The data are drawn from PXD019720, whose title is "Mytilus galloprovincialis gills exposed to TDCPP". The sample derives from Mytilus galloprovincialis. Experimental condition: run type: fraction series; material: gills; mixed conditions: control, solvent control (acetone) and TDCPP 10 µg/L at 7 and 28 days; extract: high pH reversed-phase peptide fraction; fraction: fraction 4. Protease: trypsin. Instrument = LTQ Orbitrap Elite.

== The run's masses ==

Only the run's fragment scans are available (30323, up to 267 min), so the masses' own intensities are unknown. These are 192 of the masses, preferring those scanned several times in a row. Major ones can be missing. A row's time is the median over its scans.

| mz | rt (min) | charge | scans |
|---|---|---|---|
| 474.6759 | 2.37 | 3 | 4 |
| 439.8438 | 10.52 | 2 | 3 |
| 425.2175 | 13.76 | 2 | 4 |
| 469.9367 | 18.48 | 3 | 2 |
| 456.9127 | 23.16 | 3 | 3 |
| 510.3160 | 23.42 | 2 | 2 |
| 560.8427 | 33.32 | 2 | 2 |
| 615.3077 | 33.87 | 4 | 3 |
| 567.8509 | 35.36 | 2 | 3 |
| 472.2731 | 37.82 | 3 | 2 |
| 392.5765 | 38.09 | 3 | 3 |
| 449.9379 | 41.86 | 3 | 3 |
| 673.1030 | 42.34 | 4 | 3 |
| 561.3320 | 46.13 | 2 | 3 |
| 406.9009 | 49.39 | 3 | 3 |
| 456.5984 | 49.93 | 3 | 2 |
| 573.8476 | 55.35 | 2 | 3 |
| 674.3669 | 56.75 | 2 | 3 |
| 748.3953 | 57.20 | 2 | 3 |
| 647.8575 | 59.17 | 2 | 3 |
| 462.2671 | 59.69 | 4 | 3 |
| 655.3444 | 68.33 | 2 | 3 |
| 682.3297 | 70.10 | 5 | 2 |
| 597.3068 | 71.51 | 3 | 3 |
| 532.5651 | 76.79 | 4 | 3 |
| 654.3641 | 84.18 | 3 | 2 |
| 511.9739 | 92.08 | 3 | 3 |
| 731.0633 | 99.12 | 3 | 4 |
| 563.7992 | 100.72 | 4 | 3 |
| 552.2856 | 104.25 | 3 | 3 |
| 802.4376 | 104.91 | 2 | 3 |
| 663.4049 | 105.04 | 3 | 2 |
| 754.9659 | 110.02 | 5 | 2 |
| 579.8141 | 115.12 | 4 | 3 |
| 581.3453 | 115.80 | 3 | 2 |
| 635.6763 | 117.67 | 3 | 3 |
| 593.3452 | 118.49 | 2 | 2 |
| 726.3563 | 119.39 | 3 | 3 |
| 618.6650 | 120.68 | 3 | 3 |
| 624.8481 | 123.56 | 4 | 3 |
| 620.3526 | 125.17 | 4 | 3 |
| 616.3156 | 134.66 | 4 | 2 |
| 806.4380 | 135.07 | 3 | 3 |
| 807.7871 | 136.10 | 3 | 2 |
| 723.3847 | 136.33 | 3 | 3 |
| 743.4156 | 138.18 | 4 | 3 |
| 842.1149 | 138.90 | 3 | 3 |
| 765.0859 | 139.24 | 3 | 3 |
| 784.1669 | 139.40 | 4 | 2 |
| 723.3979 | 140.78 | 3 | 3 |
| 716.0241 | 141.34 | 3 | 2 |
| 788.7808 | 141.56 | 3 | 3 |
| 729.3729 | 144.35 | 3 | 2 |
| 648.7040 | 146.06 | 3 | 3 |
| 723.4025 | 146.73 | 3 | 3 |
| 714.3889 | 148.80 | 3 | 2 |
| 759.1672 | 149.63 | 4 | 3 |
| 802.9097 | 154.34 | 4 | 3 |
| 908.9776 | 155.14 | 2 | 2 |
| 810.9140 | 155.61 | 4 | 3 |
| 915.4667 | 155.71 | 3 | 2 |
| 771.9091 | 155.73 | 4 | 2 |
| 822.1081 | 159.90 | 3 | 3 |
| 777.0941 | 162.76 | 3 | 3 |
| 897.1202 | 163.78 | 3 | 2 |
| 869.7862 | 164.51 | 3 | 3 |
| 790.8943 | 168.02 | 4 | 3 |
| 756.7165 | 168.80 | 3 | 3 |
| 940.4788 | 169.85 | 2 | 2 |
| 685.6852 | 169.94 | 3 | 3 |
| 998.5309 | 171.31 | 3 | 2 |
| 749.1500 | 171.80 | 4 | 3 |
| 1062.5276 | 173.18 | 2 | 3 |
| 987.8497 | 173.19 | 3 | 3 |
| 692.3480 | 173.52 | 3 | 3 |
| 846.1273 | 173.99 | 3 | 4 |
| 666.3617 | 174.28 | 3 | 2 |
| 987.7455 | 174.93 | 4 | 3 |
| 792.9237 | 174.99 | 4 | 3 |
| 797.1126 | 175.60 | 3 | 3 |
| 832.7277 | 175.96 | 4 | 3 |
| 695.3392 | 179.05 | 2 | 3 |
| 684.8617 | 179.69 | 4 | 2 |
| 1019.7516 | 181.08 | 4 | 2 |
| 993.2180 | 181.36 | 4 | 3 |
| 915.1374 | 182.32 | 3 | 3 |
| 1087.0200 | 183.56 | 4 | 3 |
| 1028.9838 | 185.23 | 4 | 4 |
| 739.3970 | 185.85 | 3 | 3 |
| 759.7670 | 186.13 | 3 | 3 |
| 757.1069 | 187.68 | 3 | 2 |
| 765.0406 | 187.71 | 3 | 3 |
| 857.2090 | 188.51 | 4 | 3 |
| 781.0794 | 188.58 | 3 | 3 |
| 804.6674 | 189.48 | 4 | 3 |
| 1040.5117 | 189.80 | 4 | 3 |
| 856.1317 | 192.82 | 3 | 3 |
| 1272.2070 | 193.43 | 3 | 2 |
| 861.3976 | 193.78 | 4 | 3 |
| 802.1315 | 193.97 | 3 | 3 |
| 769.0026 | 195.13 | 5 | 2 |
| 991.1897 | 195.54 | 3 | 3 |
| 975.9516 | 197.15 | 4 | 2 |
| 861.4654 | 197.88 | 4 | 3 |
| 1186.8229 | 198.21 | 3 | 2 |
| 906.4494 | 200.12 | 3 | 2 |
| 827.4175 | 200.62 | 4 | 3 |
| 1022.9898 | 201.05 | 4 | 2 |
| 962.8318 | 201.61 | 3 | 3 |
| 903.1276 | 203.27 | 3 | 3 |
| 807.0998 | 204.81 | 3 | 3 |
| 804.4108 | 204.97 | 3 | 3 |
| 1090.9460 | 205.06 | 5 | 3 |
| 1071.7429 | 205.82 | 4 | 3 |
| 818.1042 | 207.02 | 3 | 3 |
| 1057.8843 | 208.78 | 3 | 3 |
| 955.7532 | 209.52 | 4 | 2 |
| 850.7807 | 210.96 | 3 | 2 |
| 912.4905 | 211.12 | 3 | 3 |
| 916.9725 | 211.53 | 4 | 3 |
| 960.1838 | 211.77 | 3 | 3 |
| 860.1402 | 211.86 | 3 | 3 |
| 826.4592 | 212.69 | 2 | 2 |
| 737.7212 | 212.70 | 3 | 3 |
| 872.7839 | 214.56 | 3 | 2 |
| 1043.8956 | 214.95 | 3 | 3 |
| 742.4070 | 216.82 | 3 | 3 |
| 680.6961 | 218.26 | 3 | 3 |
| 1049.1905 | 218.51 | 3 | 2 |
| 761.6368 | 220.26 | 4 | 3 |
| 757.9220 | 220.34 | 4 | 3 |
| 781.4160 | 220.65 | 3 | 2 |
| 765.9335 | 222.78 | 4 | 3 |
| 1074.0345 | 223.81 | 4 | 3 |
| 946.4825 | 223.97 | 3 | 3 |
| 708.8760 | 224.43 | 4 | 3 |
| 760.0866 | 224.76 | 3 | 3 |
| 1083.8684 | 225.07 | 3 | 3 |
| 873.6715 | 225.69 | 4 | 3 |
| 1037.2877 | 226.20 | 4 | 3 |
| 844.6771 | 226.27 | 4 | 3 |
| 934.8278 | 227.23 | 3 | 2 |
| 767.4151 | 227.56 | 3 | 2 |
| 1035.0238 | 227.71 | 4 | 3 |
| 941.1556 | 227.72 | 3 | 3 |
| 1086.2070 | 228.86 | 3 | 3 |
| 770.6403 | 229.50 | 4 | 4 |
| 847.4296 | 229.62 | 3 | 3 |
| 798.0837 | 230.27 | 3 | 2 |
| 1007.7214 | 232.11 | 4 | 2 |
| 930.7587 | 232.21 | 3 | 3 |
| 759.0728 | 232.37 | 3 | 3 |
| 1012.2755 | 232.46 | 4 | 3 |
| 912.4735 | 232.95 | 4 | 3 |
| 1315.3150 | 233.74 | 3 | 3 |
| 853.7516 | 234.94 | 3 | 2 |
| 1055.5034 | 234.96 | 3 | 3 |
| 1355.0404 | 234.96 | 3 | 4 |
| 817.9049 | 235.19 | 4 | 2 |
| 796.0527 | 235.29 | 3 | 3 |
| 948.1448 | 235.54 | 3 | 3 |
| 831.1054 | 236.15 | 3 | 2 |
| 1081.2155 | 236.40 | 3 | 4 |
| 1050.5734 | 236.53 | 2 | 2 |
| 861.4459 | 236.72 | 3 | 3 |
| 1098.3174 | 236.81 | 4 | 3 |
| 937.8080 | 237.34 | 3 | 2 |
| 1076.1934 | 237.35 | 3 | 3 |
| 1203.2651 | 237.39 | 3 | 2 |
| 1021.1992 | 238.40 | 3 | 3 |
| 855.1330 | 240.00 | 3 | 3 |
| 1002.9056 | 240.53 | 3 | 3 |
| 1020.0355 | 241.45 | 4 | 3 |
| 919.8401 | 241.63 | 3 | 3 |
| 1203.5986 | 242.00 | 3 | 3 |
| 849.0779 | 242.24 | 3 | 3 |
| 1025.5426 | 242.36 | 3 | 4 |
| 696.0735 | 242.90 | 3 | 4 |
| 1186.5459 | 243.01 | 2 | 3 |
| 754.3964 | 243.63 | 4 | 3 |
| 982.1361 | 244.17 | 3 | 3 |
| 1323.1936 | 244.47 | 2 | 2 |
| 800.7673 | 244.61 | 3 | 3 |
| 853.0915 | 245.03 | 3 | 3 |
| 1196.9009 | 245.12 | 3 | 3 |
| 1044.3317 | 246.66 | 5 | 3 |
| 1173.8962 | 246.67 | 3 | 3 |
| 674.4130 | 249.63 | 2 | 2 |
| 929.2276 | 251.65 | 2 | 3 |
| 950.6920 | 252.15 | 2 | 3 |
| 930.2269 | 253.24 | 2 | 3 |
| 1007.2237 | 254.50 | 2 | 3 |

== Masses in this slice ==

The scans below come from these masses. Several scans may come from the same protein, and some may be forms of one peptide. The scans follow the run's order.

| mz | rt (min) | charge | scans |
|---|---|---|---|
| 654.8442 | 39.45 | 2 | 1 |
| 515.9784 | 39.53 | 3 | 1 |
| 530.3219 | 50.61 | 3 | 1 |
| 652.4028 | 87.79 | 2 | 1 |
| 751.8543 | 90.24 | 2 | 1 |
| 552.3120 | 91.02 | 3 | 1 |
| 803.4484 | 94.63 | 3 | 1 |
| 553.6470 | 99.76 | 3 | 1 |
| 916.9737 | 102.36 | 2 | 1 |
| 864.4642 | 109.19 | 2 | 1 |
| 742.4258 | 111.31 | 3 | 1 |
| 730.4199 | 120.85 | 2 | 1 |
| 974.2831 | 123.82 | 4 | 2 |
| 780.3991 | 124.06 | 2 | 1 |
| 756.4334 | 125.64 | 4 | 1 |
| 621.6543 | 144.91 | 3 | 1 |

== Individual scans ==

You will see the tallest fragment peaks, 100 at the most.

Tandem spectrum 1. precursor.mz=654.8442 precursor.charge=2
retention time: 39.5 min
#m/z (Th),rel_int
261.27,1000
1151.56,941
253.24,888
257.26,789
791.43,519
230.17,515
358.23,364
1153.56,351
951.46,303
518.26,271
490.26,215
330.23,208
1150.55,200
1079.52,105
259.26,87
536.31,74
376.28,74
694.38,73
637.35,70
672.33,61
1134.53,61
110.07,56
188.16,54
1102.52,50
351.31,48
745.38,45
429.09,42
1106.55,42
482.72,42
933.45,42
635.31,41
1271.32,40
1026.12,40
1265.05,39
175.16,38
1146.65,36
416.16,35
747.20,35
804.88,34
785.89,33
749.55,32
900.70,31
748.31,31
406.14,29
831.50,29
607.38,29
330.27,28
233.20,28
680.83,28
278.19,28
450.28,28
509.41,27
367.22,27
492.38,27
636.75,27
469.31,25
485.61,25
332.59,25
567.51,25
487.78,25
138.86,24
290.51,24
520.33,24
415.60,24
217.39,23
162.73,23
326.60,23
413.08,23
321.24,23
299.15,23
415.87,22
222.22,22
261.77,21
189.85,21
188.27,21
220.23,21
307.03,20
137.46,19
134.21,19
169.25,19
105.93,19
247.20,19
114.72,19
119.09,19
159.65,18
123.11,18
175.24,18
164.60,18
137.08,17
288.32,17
Fragment annotation:
| m/z | ion |
|---|---|
| 791.43 | y(5) |
| 230.17 | cleaved tag |
| 358.23 | b(1) |
| 951.46 | y(6) |
| 518.26 | b(2) |
| 490.26 | a(2) |
| 330.23 | a(1) |
| 536.31 | y(2) |
| 376.28 | y(1) |
| 694.38 | y(4) |
| 637.35 | y(3) |
| 672.33 | b(4) |
| 933.45 | y(6)-18 |
| 416.16 | C(cam)PGT internal |
Interpretation: (tmt)-QC(cam)PGTC(cam)K(tmt)
Chance of being right: 0.99

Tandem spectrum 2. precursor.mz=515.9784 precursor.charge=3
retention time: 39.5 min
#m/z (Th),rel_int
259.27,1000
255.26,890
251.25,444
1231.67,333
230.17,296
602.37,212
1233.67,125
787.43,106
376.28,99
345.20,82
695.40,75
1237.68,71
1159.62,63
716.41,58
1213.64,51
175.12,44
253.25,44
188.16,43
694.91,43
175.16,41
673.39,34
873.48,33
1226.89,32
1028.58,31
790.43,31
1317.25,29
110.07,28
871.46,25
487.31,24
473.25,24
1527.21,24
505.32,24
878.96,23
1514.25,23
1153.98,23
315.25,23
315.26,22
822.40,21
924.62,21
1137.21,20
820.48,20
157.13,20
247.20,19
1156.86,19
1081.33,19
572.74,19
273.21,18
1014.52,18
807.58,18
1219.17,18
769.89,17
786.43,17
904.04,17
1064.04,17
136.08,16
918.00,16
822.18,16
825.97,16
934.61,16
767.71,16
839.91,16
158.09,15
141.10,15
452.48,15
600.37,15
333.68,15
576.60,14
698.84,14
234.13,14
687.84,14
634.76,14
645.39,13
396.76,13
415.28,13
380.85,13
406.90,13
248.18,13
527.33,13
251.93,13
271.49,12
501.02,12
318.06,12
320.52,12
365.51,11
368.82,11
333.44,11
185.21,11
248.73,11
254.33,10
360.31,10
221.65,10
Fragment annotation:
| m/z | ion |
|---|---|
| 230.17 | cleaved tag |
| 602.37 | y(3) |
| 376.28 | y(1) |
| 345.20 | b(1) |
| 716.41 | y(4) |
| 487.31 | y(2)-18 |
| 473.25 | b(2) |
| 505.32 | y(2) |
Interpretation: (tmt)-DQK(tmt)NPEK(tmt)
Chance of being right: 0.90

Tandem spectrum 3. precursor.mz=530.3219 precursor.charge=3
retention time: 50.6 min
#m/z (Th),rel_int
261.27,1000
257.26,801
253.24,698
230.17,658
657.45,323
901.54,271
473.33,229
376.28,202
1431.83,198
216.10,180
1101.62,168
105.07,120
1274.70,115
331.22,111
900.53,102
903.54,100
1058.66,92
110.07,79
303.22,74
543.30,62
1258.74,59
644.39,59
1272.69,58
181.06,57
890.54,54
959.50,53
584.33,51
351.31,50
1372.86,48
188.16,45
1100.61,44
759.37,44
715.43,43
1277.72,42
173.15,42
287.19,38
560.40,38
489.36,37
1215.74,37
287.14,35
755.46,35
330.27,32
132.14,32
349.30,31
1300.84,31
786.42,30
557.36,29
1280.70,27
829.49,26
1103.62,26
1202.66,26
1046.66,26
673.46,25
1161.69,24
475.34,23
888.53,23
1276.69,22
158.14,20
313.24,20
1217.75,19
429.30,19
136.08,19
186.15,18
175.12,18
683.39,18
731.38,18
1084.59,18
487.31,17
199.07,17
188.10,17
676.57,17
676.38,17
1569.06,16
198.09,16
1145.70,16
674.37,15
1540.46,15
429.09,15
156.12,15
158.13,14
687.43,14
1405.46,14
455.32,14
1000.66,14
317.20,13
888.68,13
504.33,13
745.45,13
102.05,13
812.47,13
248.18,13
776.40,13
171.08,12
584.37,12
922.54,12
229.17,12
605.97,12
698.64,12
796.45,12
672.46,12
Fragment annotation:
| m/z | ion |
|---|---|
| 230.17 | cleaved tag |
| 473.33 | y(2) |
| 376.28 | y(1) |
| 331.22 | b(1) |
| 303.22 | a(1) |
| 543.30 | b(3) |
| 1258.74 | y(7) |
| 759.37 | b(5) |
| 1046.66 | y(5) |
| 1161.69 | y(6) |
| 731.38 | a(5) |
| 455.32 | y(2)-18 |
| 102.05 | imm. E |
Interpretation: (tmt)-TPDSEK(tmt)PK(tmt)
Chance of being right: 0.90

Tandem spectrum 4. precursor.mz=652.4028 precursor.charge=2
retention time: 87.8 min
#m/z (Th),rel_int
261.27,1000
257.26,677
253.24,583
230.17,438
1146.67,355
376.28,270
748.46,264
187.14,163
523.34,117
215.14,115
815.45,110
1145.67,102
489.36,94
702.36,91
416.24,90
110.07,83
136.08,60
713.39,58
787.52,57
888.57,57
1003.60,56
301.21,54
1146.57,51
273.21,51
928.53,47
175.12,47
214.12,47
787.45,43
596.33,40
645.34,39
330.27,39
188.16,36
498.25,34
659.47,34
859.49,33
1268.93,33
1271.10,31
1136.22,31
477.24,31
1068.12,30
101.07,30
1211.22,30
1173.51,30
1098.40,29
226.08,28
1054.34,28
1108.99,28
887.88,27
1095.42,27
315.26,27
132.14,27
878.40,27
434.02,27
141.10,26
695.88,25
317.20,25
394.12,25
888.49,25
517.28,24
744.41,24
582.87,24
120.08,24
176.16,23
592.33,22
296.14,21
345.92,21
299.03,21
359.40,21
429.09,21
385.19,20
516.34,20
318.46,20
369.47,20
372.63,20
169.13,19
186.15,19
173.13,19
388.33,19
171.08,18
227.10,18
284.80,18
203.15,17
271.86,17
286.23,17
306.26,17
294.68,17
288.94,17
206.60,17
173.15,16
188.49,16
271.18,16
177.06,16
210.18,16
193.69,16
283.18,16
Fragment annotation:
| m/z | ion |
|---|---|
| 230.17 | cleaved tag |
| 376.28 | y(1) |
| 815.45 | b(6) |
| 489.36 | y(2) |
| 702.36 | b(5) |
| 416.24 | b(2) |
| 787.52 | y(5) |
| 888.57 | y(6) |
| 1003.60 | y(7) |
| 301.21 | b(1) |
| 273.21 | a(1) |
| 928.53 | b(7) |
| 787.45 | a(6) |
| 645.34 | b(4) |
| 659.47 | y(4) |
| 101.07 | imm. Q |
| 517.28 | b(3) |
Interpretation: (tmt)-ADTQGIIK(tmt)
Chance of being right: 0.99

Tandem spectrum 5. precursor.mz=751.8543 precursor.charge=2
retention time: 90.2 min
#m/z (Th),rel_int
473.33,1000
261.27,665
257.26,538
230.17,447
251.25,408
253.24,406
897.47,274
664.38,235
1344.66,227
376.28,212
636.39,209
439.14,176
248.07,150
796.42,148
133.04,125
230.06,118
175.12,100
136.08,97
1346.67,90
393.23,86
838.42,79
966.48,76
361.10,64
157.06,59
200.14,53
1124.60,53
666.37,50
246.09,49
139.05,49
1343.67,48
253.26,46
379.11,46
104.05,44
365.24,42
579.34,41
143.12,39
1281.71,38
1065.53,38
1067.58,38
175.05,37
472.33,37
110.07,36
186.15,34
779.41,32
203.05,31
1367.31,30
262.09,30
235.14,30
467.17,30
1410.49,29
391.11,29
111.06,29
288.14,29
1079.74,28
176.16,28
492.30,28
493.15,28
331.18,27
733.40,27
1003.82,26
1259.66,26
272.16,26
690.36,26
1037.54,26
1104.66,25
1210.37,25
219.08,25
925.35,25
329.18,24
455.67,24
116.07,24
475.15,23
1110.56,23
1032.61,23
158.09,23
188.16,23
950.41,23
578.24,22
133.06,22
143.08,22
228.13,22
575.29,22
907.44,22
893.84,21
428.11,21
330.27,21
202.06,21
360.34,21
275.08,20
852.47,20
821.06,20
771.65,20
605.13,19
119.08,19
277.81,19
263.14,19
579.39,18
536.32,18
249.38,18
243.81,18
Fragment annotation:
| m/z | ion |
|---|---|
| 473.33 | y(2) |
| 230.17 | cleaved tag |
| 897.47 | y(5) |
| 376.28 | y(1) |
| 636.39 | y(3) |
| 248.07 | b(2) |
| 796.42 | y(4) |
| 133.04 | a(1) |
| 230.06 | b(2)-18 |
| 136.08 | imm. Y |
| 361.10 | b(3)-18 |
| 1124.60 | y(8) |
| 246.09 | MGG internal |
| 379.11 | b(3) |
| 104.05 | imm. M |
| 1067.58 | y(7) |
| 493.15 | b(5) |
| 272.16 | GIT internal |
| 329.18 | GGIT internal |
| 475.15 | b(5)-18 |
| 228.13 | GGI internal |
Interpretation: C(cam)SMGGITC(cam)YPK(tmt)
Chance of being right: 0.99

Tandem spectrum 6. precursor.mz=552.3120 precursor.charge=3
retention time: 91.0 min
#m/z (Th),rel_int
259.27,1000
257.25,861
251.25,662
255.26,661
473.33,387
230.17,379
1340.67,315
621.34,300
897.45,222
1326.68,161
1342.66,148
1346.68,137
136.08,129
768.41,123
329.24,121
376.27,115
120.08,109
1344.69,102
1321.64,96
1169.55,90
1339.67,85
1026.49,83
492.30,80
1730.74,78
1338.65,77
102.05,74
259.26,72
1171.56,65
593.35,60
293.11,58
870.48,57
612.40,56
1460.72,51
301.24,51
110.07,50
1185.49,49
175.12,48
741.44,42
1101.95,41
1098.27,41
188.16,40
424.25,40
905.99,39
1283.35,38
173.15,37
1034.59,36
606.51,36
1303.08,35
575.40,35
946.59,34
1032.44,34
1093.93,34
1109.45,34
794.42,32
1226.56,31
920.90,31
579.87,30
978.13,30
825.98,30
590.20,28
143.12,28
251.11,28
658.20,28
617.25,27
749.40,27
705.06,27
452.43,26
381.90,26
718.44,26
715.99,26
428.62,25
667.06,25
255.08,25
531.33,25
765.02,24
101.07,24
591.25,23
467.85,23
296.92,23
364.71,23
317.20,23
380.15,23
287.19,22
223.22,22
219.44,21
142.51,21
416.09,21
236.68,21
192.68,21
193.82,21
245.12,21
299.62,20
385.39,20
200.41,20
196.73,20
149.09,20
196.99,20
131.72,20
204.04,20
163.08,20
Fragment annotation:
| m/z | ion |
|---|---|
| 473.33 | y(2) |
| 230.17 | cleaved tag |
| 621.34 | b(3) |
| 897.45 | b(5) |
| 1326.68 | y(8) |
| 136.08 | imm. Y |
| 768.41 | b(4) |
| 329.24 | b(1) |
| 376.27 | y(1) |
| 120.08 | imm. F |
| 1026.49 | b(6) |
| 492.30 | b(2) |
| 102.05 | imm. E |
| 593.35 | a(3) |
| 870.48 | y(5)-17 |
| 612.40 | y(3)-17 |
| 301.24 | a(1) |
| 741.44 | y(4)-17 |
| 1034.59 | y(6) |
Interpretation: (tmt)-VYEFEERPK(tmt)
Chance of being right: 0.99

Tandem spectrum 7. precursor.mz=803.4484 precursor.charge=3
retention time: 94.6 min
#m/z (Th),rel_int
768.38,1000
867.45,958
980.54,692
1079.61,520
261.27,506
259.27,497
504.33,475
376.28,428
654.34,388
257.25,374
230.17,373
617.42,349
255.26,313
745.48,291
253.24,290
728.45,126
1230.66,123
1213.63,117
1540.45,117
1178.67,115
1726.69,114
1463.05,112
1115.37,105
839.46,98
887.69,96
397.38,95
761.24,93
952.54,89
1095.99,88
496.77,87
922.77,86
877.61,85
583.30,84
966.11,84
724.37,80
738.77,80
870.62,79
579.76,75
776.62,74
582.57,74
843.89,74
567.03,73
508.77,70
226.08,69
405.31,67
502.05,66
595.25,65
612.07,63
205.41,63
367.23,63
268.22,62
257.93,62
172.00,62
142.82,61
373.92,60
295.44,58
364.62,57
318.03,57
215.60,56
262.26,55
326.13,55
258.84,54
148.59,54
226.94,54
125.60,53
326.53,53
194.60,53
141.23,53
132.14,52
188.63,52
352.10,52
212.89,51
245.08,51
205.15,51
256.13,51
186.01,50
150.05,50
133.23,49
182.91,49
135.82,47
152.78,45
Fragment annotation:
| m/z | ion |
|---|---|
| 768.38 | b(5) |
| 867.45 | b(6) |
| 980.54 | b(7) |
| 1079.61 | b(8) |
| 504.33 | y(2) |
| 376.28 | y(1) |
| 654.34 | b(4) |
| 230.17 | cleaved tag |
| 617.42 | y(3) |
| 745.48 | y(4) |
| 728.45 | y(4)-17 |
| 1230.66 | y(8) |
| 1178.67 | b(9) |
| 839.46 | a(6) |
| 952.54 | a(7) |
| 583.30 | b(3) |
| 367.23 | b(1) |
Interpretation: (tmt)-HSEANVLVVENNQQLQK(tmt)
Chance of being right: 0.99

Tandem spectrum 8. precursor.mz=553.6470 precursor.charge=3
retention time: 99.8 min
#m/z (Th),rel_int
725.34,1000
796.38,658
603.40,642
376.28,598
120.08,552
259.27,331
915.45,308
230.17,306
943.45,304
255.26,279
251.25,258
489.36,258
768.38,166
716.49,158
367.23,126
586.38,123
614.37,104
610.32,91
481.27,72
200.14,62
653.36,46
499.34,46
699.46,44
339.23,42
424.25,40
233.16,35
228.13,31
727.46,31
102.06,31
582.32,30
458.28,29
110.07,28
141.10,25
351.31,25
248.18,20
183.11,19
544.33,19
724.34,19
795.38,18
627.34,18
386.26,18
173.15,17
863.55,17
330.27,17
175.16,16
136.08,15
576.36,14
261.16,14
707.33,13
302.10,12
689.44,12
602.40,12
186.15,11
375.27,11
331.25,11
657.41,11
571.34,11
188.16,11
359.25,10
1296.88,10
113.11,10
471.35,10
Fragment annotation:
| m/z | ion |
|---|---|
| 725.34 | b(5) |
| 796.38 | b(6) |
| 603.40 | y(3) |
| 376.28 | y(1) |
| 120.08 | imm. F |
| 915.45 | a(7) |
| 230.17 | cleaved tag |
| 943.45 | b(7) |
| 489.36 | y(2) |
| 768.38 | a(6) |
| 716.49 | y(4) |
| 367.23 | b(1) |
| 586.38 | y(3)-17 |
| 610.32 | b(4) |
| 481.27 | b(3) |
| 200.14 | IN-28 internal |
| 699.46 | y(4)-17 |
| 339.23 | a(1) |
| 424.25 | b(2) |
| 233.16 | FI-28 internal |
| 228.13 | IN internal |
| 102.06 | imm. E |
| 582.32 | a(4) |
| 110.07 | imm. H |
| 863.55 | y(5) |
| 261.16 | FI internal |
| 707.33 | b(5)-18 |
| 302.10 | GED internal |
| 359.25 | y(1)-17 |
| 471.35 | y(2)-18 |
Interpretation: (tmt)-HGGEDAFINIK(tmt)
Chance of being right: 0.99

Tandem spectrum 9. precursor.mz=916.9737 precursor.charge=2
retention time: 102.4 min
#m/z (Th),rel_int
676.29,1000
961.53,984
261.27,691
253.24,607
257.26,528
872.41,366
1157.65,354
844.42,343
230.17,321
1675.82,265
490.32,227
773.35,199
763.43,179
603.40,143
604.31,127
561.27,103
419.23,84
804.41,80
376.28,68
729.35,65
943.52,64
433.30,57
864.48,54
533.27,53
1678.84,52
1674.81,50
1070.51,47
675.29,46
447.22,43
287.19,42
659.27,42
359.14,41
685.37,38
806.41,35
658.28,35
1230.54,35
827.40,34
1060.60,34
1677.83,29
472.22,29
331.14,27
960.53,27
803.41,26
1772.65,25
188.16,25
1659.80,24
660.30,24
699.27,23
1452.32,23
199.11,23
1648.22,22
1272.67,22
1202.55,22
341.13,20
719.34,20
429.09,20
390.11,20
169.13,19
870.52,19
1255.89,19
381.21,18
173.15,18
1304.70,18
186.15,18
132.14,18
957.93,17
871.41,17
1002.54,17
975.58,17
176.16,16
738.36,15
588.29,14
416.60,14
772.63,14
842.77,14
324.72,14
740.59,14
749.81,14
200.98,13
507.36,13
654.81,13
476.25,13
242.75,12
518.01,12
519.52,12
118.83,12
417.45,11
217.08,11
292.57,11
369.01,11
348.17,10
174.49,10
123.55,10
Fragment annotation:
| m/z | ion |
|---|---|
| 676.29 | b(4) |
| 961.53 | y(7) |
| 872.41 | b(6) |
| 1157.65 | y(9) |
| 844.42 | a(6) |
| 230.17 | cleaved tag |
| 490.32 | y(3) |
| 773.35 | b(5) |
| 763.43 | y(5) |
| 603.40 | y(4) |
| 561.27 | b(3) |
| 419.23 | a(2) |
| 376.28 | y(1) |
| 943.52 | y(7)-18 |
| 433.30 | y(2) |
| 864.48 | y(6) |
| 533.27 | a(3) |
| 1070.51 | b(8) |
| 447.22 | b(2) |
| 287.19 | b(1) |
| 659.27 | b(4)-17 |
| 359.14 | PTC(cam) internal |
| 658.28 | b(4)-18 |
| 1230.54 | b(9) |
| 1060.60 | y(8) |
| 472.22 | PTC(cam)L internal |
| 331.14 | C(cam)LG internal |
| 199.11 | PT internal |
| 1272.67 | y(10) |
| 1202.55 | a(9) |
| 341.13 | PTC(cam)-18 internal |
| 390.11 | C(cam)ND internal |
Interpretation: (tmt)-GC(cam)NDPVPTC(cam)LGGK(tmt)
Chance of being right: 0.99

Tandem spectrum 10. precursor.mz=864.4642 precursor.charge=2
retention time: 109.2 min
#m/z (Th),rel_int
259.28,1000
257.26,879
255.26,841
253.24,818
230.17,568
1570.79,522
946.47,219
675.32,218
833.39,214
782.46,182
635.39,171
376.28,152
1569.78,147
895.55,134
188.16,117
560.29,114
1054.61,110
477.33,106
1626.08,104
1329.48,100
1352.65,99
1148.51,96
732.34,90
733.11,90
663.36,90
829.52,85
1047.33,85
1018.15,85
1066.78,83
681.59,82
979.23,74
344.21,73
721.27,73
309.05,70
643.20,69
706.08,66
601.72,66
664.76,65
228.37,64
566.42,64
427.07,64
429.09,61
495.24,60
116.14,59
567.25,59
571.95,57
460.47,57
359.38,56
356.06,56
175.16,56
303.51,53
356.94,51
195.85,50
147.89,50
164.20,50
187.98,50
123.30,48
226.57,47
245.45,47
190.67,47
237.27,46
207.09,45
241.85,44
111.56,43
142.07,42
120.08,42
Fragment annotation:
| m/z | ion |
|---|---|
| 230.17 | cleaved tag |
| 946.47 | b(7) |
| 675.32 | b(4) |
| 833.39 | b(6) |
| 782.46 | y(5) |
| 635.39 | y(4) |
| 376.28 | y(1) |
| 895.55 | y(6) |
| 560.29 | b(3) |
| 477.33 | y(2) |
| 1352.65 | b(11) |
| 732.34 | b(5) |
| 344.21 | b(1) |
| 120.08 | imm. F |
Interpretation: (tmt)-NTDDGTLFTGTK(tmt)
Chance of being right: 0.99

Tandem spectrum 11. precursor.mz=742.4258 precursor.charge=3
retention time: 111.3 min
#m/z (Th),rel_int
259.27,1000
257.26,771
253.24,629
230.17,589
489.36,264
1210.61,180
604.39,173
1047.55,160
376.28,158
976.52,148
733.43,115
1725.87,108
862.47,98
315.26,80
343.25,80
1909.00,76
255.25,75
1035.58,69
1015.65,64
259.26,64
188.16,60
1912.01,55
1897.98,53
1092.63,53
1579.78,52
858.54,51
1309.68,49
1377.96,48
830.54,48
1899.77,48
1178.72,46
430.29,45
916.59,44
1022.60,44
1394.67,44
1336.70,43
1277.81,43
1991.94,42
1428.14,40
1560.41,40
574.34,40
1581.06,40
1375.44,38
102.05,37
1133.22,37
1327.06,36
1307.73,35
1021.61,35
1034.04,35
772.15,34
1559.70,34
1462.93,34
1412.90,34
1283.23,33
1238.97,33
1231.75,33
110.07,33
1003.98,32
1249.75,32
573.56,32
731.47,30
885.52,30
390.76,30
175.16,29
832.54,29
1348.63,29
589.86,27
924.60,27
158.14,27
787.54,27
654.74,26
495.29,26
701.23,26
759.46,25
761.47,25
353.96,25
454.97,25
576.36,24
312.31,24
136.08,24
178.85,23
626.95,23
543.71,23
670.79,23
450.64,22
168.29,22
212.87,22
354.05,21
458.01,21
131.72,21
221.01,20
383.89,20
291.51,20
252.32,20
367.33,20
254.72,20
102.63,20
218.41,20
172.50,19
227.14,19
Fragment annotation:
| m/z | ion |
|---|---|
| 230.17 | cleaved tag |
| 489.36 | y(2) |
| 1210.61 | y(8) |
| 604.39 | y(3) |
| 1047.55 | y(7) |
| 376.28 | y(1) |
| 976.52 | y(6) |
| 733.43 | y(4) |
| 862.47 | y(5) |
| 315.26 | a(1) |
| 343.25 | b(1) |
| 1015.65 | b(5) |
| 1309.68 | y(9) |
| 1178.72 | b(6) |
| 430.29 | b(2) |
| 916.59 | b(4) |
| 102.05 | imm. E |
| 1231.75 | b(7)-18 |
| 1249.75 | b(7) |
| 589.86 | b(6)(2+) |
| 787.54 | b(3) |
| 136.08 | imm. Y |
Interpretation: (tmt)-ISK(tmt)EVYANEEDLK(tmt)
Chance of being right: 0.99

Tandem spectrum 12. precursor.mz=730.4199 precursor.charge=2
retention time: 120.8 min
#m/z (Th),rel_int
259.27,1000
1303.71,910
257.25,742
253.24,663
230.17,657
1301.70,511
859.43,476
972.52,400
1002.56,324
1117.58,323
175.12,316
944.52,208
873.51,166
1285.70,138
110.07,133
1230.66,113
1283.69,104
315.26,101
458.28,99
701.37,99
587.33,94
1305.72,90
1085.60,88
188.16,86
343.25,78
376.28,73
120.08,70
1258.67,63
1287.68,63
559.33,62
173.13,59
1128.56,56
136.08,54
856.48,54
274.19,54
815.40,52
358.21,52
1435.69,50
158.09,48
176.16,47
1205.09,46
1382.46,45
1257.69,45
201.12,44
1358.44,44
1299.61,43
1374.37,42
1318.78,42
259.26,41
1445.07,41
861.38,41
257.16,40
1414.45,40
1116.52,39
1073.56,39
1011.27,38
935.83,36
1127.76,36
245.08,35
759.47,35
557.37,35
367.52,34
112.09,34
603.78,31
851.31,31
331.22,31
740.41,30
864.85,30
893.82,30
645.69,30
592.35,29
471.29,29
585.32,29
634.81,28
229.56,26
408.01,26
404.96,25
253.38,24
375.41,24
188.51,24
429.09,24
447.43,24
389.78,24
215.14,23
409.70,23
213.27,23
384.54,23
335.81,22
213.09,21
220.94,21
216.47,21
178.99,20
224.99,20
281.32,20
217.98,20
Fragment annotation:
| m/z | ion |
|---|---|
| 230.17 | cleaved tag |
| 859.43 | b(6) |
| 972.52 | b(7) |
| 1002.56 | y(9) |
| 1117.58 | y(10) |
| 175.12 | y(1) |
| 944.52 | a(7) |
| 873.51 | y(8) |
| 315.26 | a(1) |
| 458.28 | b(2) |
| 701.37 | b(4) |
| 587.33 | b(3) |
| 1085.60 | b(8) |
| 343.25 | b(1) |
| 559.33 | a(3) |
| 856.48 | y(8)-17 |
| 274.19 | y(2) |
| 358.21 | y(3)-17 |
| 158.09 | y(1)-17 |
| 257.16 | y(2)-17 |
| 759.47 | y(7) |
| 112.09 | imm. R-17 |
| 471.29 | y(4)-17 |
Interpretation: (tmt)-IDENTGLITVR
Chance of being right: 0.99

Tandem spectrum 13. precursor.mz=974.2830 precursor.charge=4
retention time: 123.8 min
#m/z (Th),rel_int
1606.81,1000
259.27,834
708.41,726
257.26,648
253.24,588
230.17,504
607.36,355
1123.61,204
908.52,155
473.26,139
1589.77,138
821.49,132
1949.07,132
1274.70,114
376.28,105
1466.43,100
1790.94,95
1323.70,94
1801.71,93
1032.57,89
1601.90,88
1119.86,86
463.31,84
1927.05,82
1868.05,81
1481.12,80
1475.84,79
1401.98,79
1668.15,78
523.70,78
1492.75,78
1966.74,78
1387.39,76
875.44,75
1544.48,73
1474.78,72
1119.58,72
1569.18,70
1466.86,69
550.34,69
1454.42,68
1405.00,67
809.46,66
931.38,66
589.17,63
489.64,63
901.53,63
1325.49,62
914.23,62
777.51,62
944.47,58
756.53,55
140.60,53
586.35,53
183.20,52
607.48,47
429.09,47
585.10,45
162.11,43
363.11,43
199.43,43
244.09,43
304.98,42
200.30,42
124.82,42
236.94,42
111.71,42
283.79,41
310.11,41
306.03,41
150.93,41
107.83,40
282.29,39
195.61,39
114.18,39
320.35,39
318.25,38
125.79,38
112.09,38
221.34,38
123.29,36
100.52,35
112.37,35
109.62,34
Fragment annotation:
| m/z | ion |
|---|---|
| 1606.81 | y(14) |
| 708.41 | y(5) |
| 230.17 | cleaved tag |
| 607.36 | y(4) |
| 1123.61 | y(9) |
| 908.52 | y(7) |
| 473.26 | b(2) |
| 821.49 | y(6) |
| 1274.70 | b(7) |
| 376.28 | y(1) |
| 1323.70 | y(11) |
| 1032.57 | b(5) |
| 463.31 | y(2) |
| 1492.75 | y(13)-17 |
| 550.34 | y(3) |
| 586.35 | NNK(tmt) internal |
Interpretation: (tmt)-QDSK(tmt)DLEIITTNNK(tmt)PGEEATNSLTGSSK(tmt)
Chance of being right: 0.99

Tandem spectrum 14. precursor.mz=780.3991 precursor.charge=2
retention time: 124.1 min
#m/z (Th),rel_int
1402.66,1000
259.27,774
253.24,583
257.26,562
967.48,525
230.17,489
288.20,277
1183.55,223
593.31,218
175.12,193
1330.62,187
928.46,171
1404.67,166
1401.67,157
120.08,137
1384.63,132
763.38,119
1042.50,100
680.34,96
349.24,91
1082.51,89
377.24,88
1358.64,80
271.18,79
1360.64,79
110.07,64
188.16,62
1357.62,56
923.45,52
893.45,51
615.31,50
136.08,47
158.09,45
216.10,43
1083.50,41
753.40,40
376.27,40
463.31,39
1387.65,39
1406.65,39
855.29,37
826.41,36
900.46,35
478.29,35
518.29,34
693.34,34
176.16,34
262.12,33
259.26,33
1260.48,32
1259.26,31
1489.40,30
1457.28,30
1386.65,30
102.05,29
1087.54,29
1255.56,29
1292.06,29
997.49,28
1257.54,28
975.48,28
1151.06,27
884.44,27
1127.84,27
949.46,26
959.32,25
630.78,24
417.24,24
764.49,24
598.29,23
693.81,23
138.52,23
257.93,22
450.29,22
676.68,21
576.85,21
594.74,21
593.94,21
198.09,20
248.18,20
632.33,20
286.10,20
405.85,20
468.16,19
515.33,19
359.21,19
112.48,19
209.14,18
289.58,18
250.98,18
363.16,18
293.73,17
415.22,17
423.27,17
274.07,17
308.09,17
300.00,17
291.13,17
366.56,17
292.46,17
Fragment annotation:
| m/z | ion |
|---|---|
| 967.48 | y(8) |
| 230.17 | cleaved tag |
| 288.20 | y(2) |
| 1183.55 | y(10) |
| 593.31 | b(3) |
| 175.12 | y(1) |
| 928.46 | b(6) |
| 120.08 | imm. F |
| 763.38 | b(5)-18 |
| 1042.50 | b(7) |
| 680.34 | b(4) |
| 349.24 | a(1) |
| 1082.51 | y(9) |
| 377.24 | b(1) |
| 271.18 | y(2)-17 |
| 615.31 | y(5)-17 |
| 158.09 | y(1)-17 |
| 900.46 | a(6) |
| 478.29 | b(2) |
| 518.29 | y(4) |
| 102.05 | imm. E |
| 1255.56 | b(9)-17 |
| 417.24 | y(3) |
| 450.29 | a(2) |
| 632.33 | y(5) |
| 363.16 | TFN internal |
Interpretation: (tmt)-FTDSTFNTEIR
Chance of being right: 0.99

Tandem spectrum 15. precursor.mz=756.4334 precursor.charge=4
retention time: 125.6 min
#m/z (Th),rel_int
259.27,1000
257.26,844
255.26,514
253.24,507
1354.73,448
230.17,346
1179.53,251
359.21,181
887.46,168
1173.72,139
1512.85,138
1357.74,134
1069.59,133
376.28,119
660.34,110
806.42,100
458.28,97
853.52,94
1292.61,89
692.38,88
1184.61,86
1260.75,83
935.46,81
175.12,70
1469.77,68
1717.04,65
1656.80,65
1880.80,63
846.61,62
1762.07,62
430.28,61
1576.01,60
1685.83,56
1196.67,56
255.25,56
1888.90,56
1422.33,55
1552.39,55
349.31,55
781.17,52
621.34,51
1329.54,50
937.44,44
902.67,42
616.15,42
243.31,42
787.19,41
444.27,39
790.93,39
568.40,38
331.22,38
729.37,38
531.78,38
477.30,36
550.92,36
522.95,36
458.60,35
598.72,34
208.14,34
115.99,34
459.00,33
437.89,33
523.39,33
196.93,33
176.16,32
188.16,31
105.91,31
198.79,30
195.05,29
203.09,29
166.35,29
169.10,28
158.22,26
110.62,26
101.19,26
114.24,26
Fragment annotation:
| m/z | ion |
|---|---|
| 230.17 | cleaved tag |
| 1179.53 | b(8) |
| 359.21 | b(1) |
| 1173.72 | y(6) |
| 376.28 | y(1) |
| 806.42 | b(5) |
| 458.28 | b(2) |
| 1292.61 | b(9) |
| 692.38 | b(4) |
| 1260.75 | y(7) |
| 935.46 | b(6) |
| 846.61 | y(3) |
| 430.28 | a(2) |
| 621.34 | b(3) |
| 331.22 | a(1) |
Interpretation: (tmt)-EVYANEEDLK(tmt)LSPDDK(tmt)LK(tmt)
Chance of being right: 0.99

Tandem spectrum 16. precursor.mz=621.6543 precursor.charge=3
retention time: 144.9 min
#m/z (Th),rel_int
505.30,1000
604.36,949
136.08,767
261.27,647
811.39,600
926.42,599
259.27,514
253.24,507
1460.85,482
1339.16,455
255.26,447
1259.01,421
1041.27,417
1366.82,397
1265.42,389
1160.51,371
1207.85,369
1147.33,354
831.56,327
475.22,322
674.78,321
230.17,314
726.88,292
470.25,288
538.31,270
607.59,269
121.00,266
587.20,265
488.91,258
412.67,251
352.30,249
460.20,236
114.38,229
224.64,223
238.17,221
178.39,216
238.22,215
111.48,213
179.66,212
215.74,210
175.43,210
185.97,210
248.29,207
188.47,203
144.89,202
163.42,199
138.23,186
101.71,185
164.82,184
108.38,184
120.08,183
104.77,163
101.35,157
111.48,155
Fragment annotation:
| m/z | ion |
|---|---|
| 505.30 | b(2) |
| 604.36 | b(3) |
| 136.08 | imm. Y |
| 811.39 | y(7) |
| 926.42 | y(8) |
| 1160.51 | y(10) |
| 230.17 | cleaved tag |
| 120.08 | imm. F |
Interpretation: (tmt)-FQVVAYDSGESIYR
Chance of being right: 0.90

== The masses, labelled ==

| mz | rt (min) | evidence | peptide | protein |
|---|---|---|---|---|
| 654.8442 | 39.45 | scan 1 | (tmt)-QC(cam)PGTC(cam)K(tmt) | Uncharacterized protein (A0A8B6DR16) |
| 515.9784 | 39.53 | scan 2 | (tmt)-DQK(tmt)NPEK(tmt) | Protocadherin Fat 4 (A0A8B6CNR6) |
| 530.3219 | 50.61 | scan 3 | (tmt)-TPDSEK(tmt)PK(tmt) | Hypoxia up-regulated protein 1 (A0A8B6D5X1) |
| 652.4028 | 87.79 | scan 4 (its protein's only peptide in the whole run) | (tmt)-ADTQGIIK(tmt) | Endoplasmic reticulum lectin 1 (A0A8B6CU69) (rests on one peptide) |
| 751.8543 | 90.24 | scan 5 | C(cam)SMGGITC(cam)YPK(tmt) | Uncharacterized protein (A0A8B6DR16) |
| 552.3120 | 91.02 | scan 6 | (tmt)-VYEFEERPK(tmt) | Hypoxia up-regulated protein 1 (A0A8B6D5X1) |
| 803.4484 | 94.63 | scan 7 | (tmt)-HSEANVLVVENNQQLQK(tmt) | long-chain-fatty-acid--CoA ligase (A0A8B6BSQ7) |
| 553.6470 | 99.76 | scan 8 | (tmt)-HGGEDAFINIK(tmt) | Uncharacterized protein (A0A8B6ES13) |
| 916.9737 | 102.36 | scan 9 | (tmt)-GC(cam)NDPVPTC(cam)LGGK(tmt) | Uncharacterized protein (A0A8B6DR16) |
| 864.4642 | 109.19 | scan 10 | (tmt)-NTDDGTLFTGTK(tmt) | Protocadherin Fat 4 (A0A8B6CNR6) |
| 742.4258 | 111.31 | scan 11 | (tmt)-ISK(tmt)EVYANEEDLK(tmt) | Microsomal glutathione S-transferase 1 (A0A8B6GIY6) |
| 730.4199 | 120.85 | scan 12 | (tmt)-IDENTGLITVR | Protocadherin Fat 4 (A0A8B6CNR6) |
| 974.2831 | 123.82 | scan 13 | (tmt)-QDSK(tmt)DLEIITTNNK(tmt)PGEEATNSLTGSSK(tmt) | Uncharacterized protein (A0A8B6DR16) |
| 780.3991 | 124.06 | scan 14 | (tmt)-FTDSTFNTEIR | Protocadherin Fat 4 (A0A8B6CNR6) |
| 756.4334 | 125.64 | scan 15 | (tmt)-EVYANEEDLK(tmt)LSPDDK(tmt)LK(tmt) | Microsomal glutathione S-transferase 1 (A0A8B6GIY6) |
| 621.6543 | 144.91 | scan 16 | (tmt)-FQVVAYDSGESIYR | Protocadherin Fat 4 (A0A8B6CNR6) |

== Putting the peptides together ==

- Scans 1, 5, 9 and 13: 4 peptides of Uncharacterized protein (MGAL_10B030373, A0A8B6DR16). These scans cover residues 1072-1099, 1482-1488, 1553-1563 and 1690-1702 of its 2058 residues.
- Scans 2, 10, 12, 14 and 16: 5 peptides of Protocadherin Fat 4 (MGAL_10B040811, A0A8B6CNR6). These scans cover residues 361-374, 706-716, 1308-1314, 1592-1602 and 3209-3220 of its 3440 residues.
- Scans 3 and 6: 2 peptides of Hypoxia up-regulated protein 1 (MGAL_10B092176B, A0A8B6D5X1). These scans cover residues 188-196 and 256-263 of its 389 residues.
- Scans 11 and 15: 2 peptides of Microsomal glutathione S-transferase 1 (MGAL_10B030727, A0A8B6GIY6). These scans cover residues 41-61 of its 154 residues.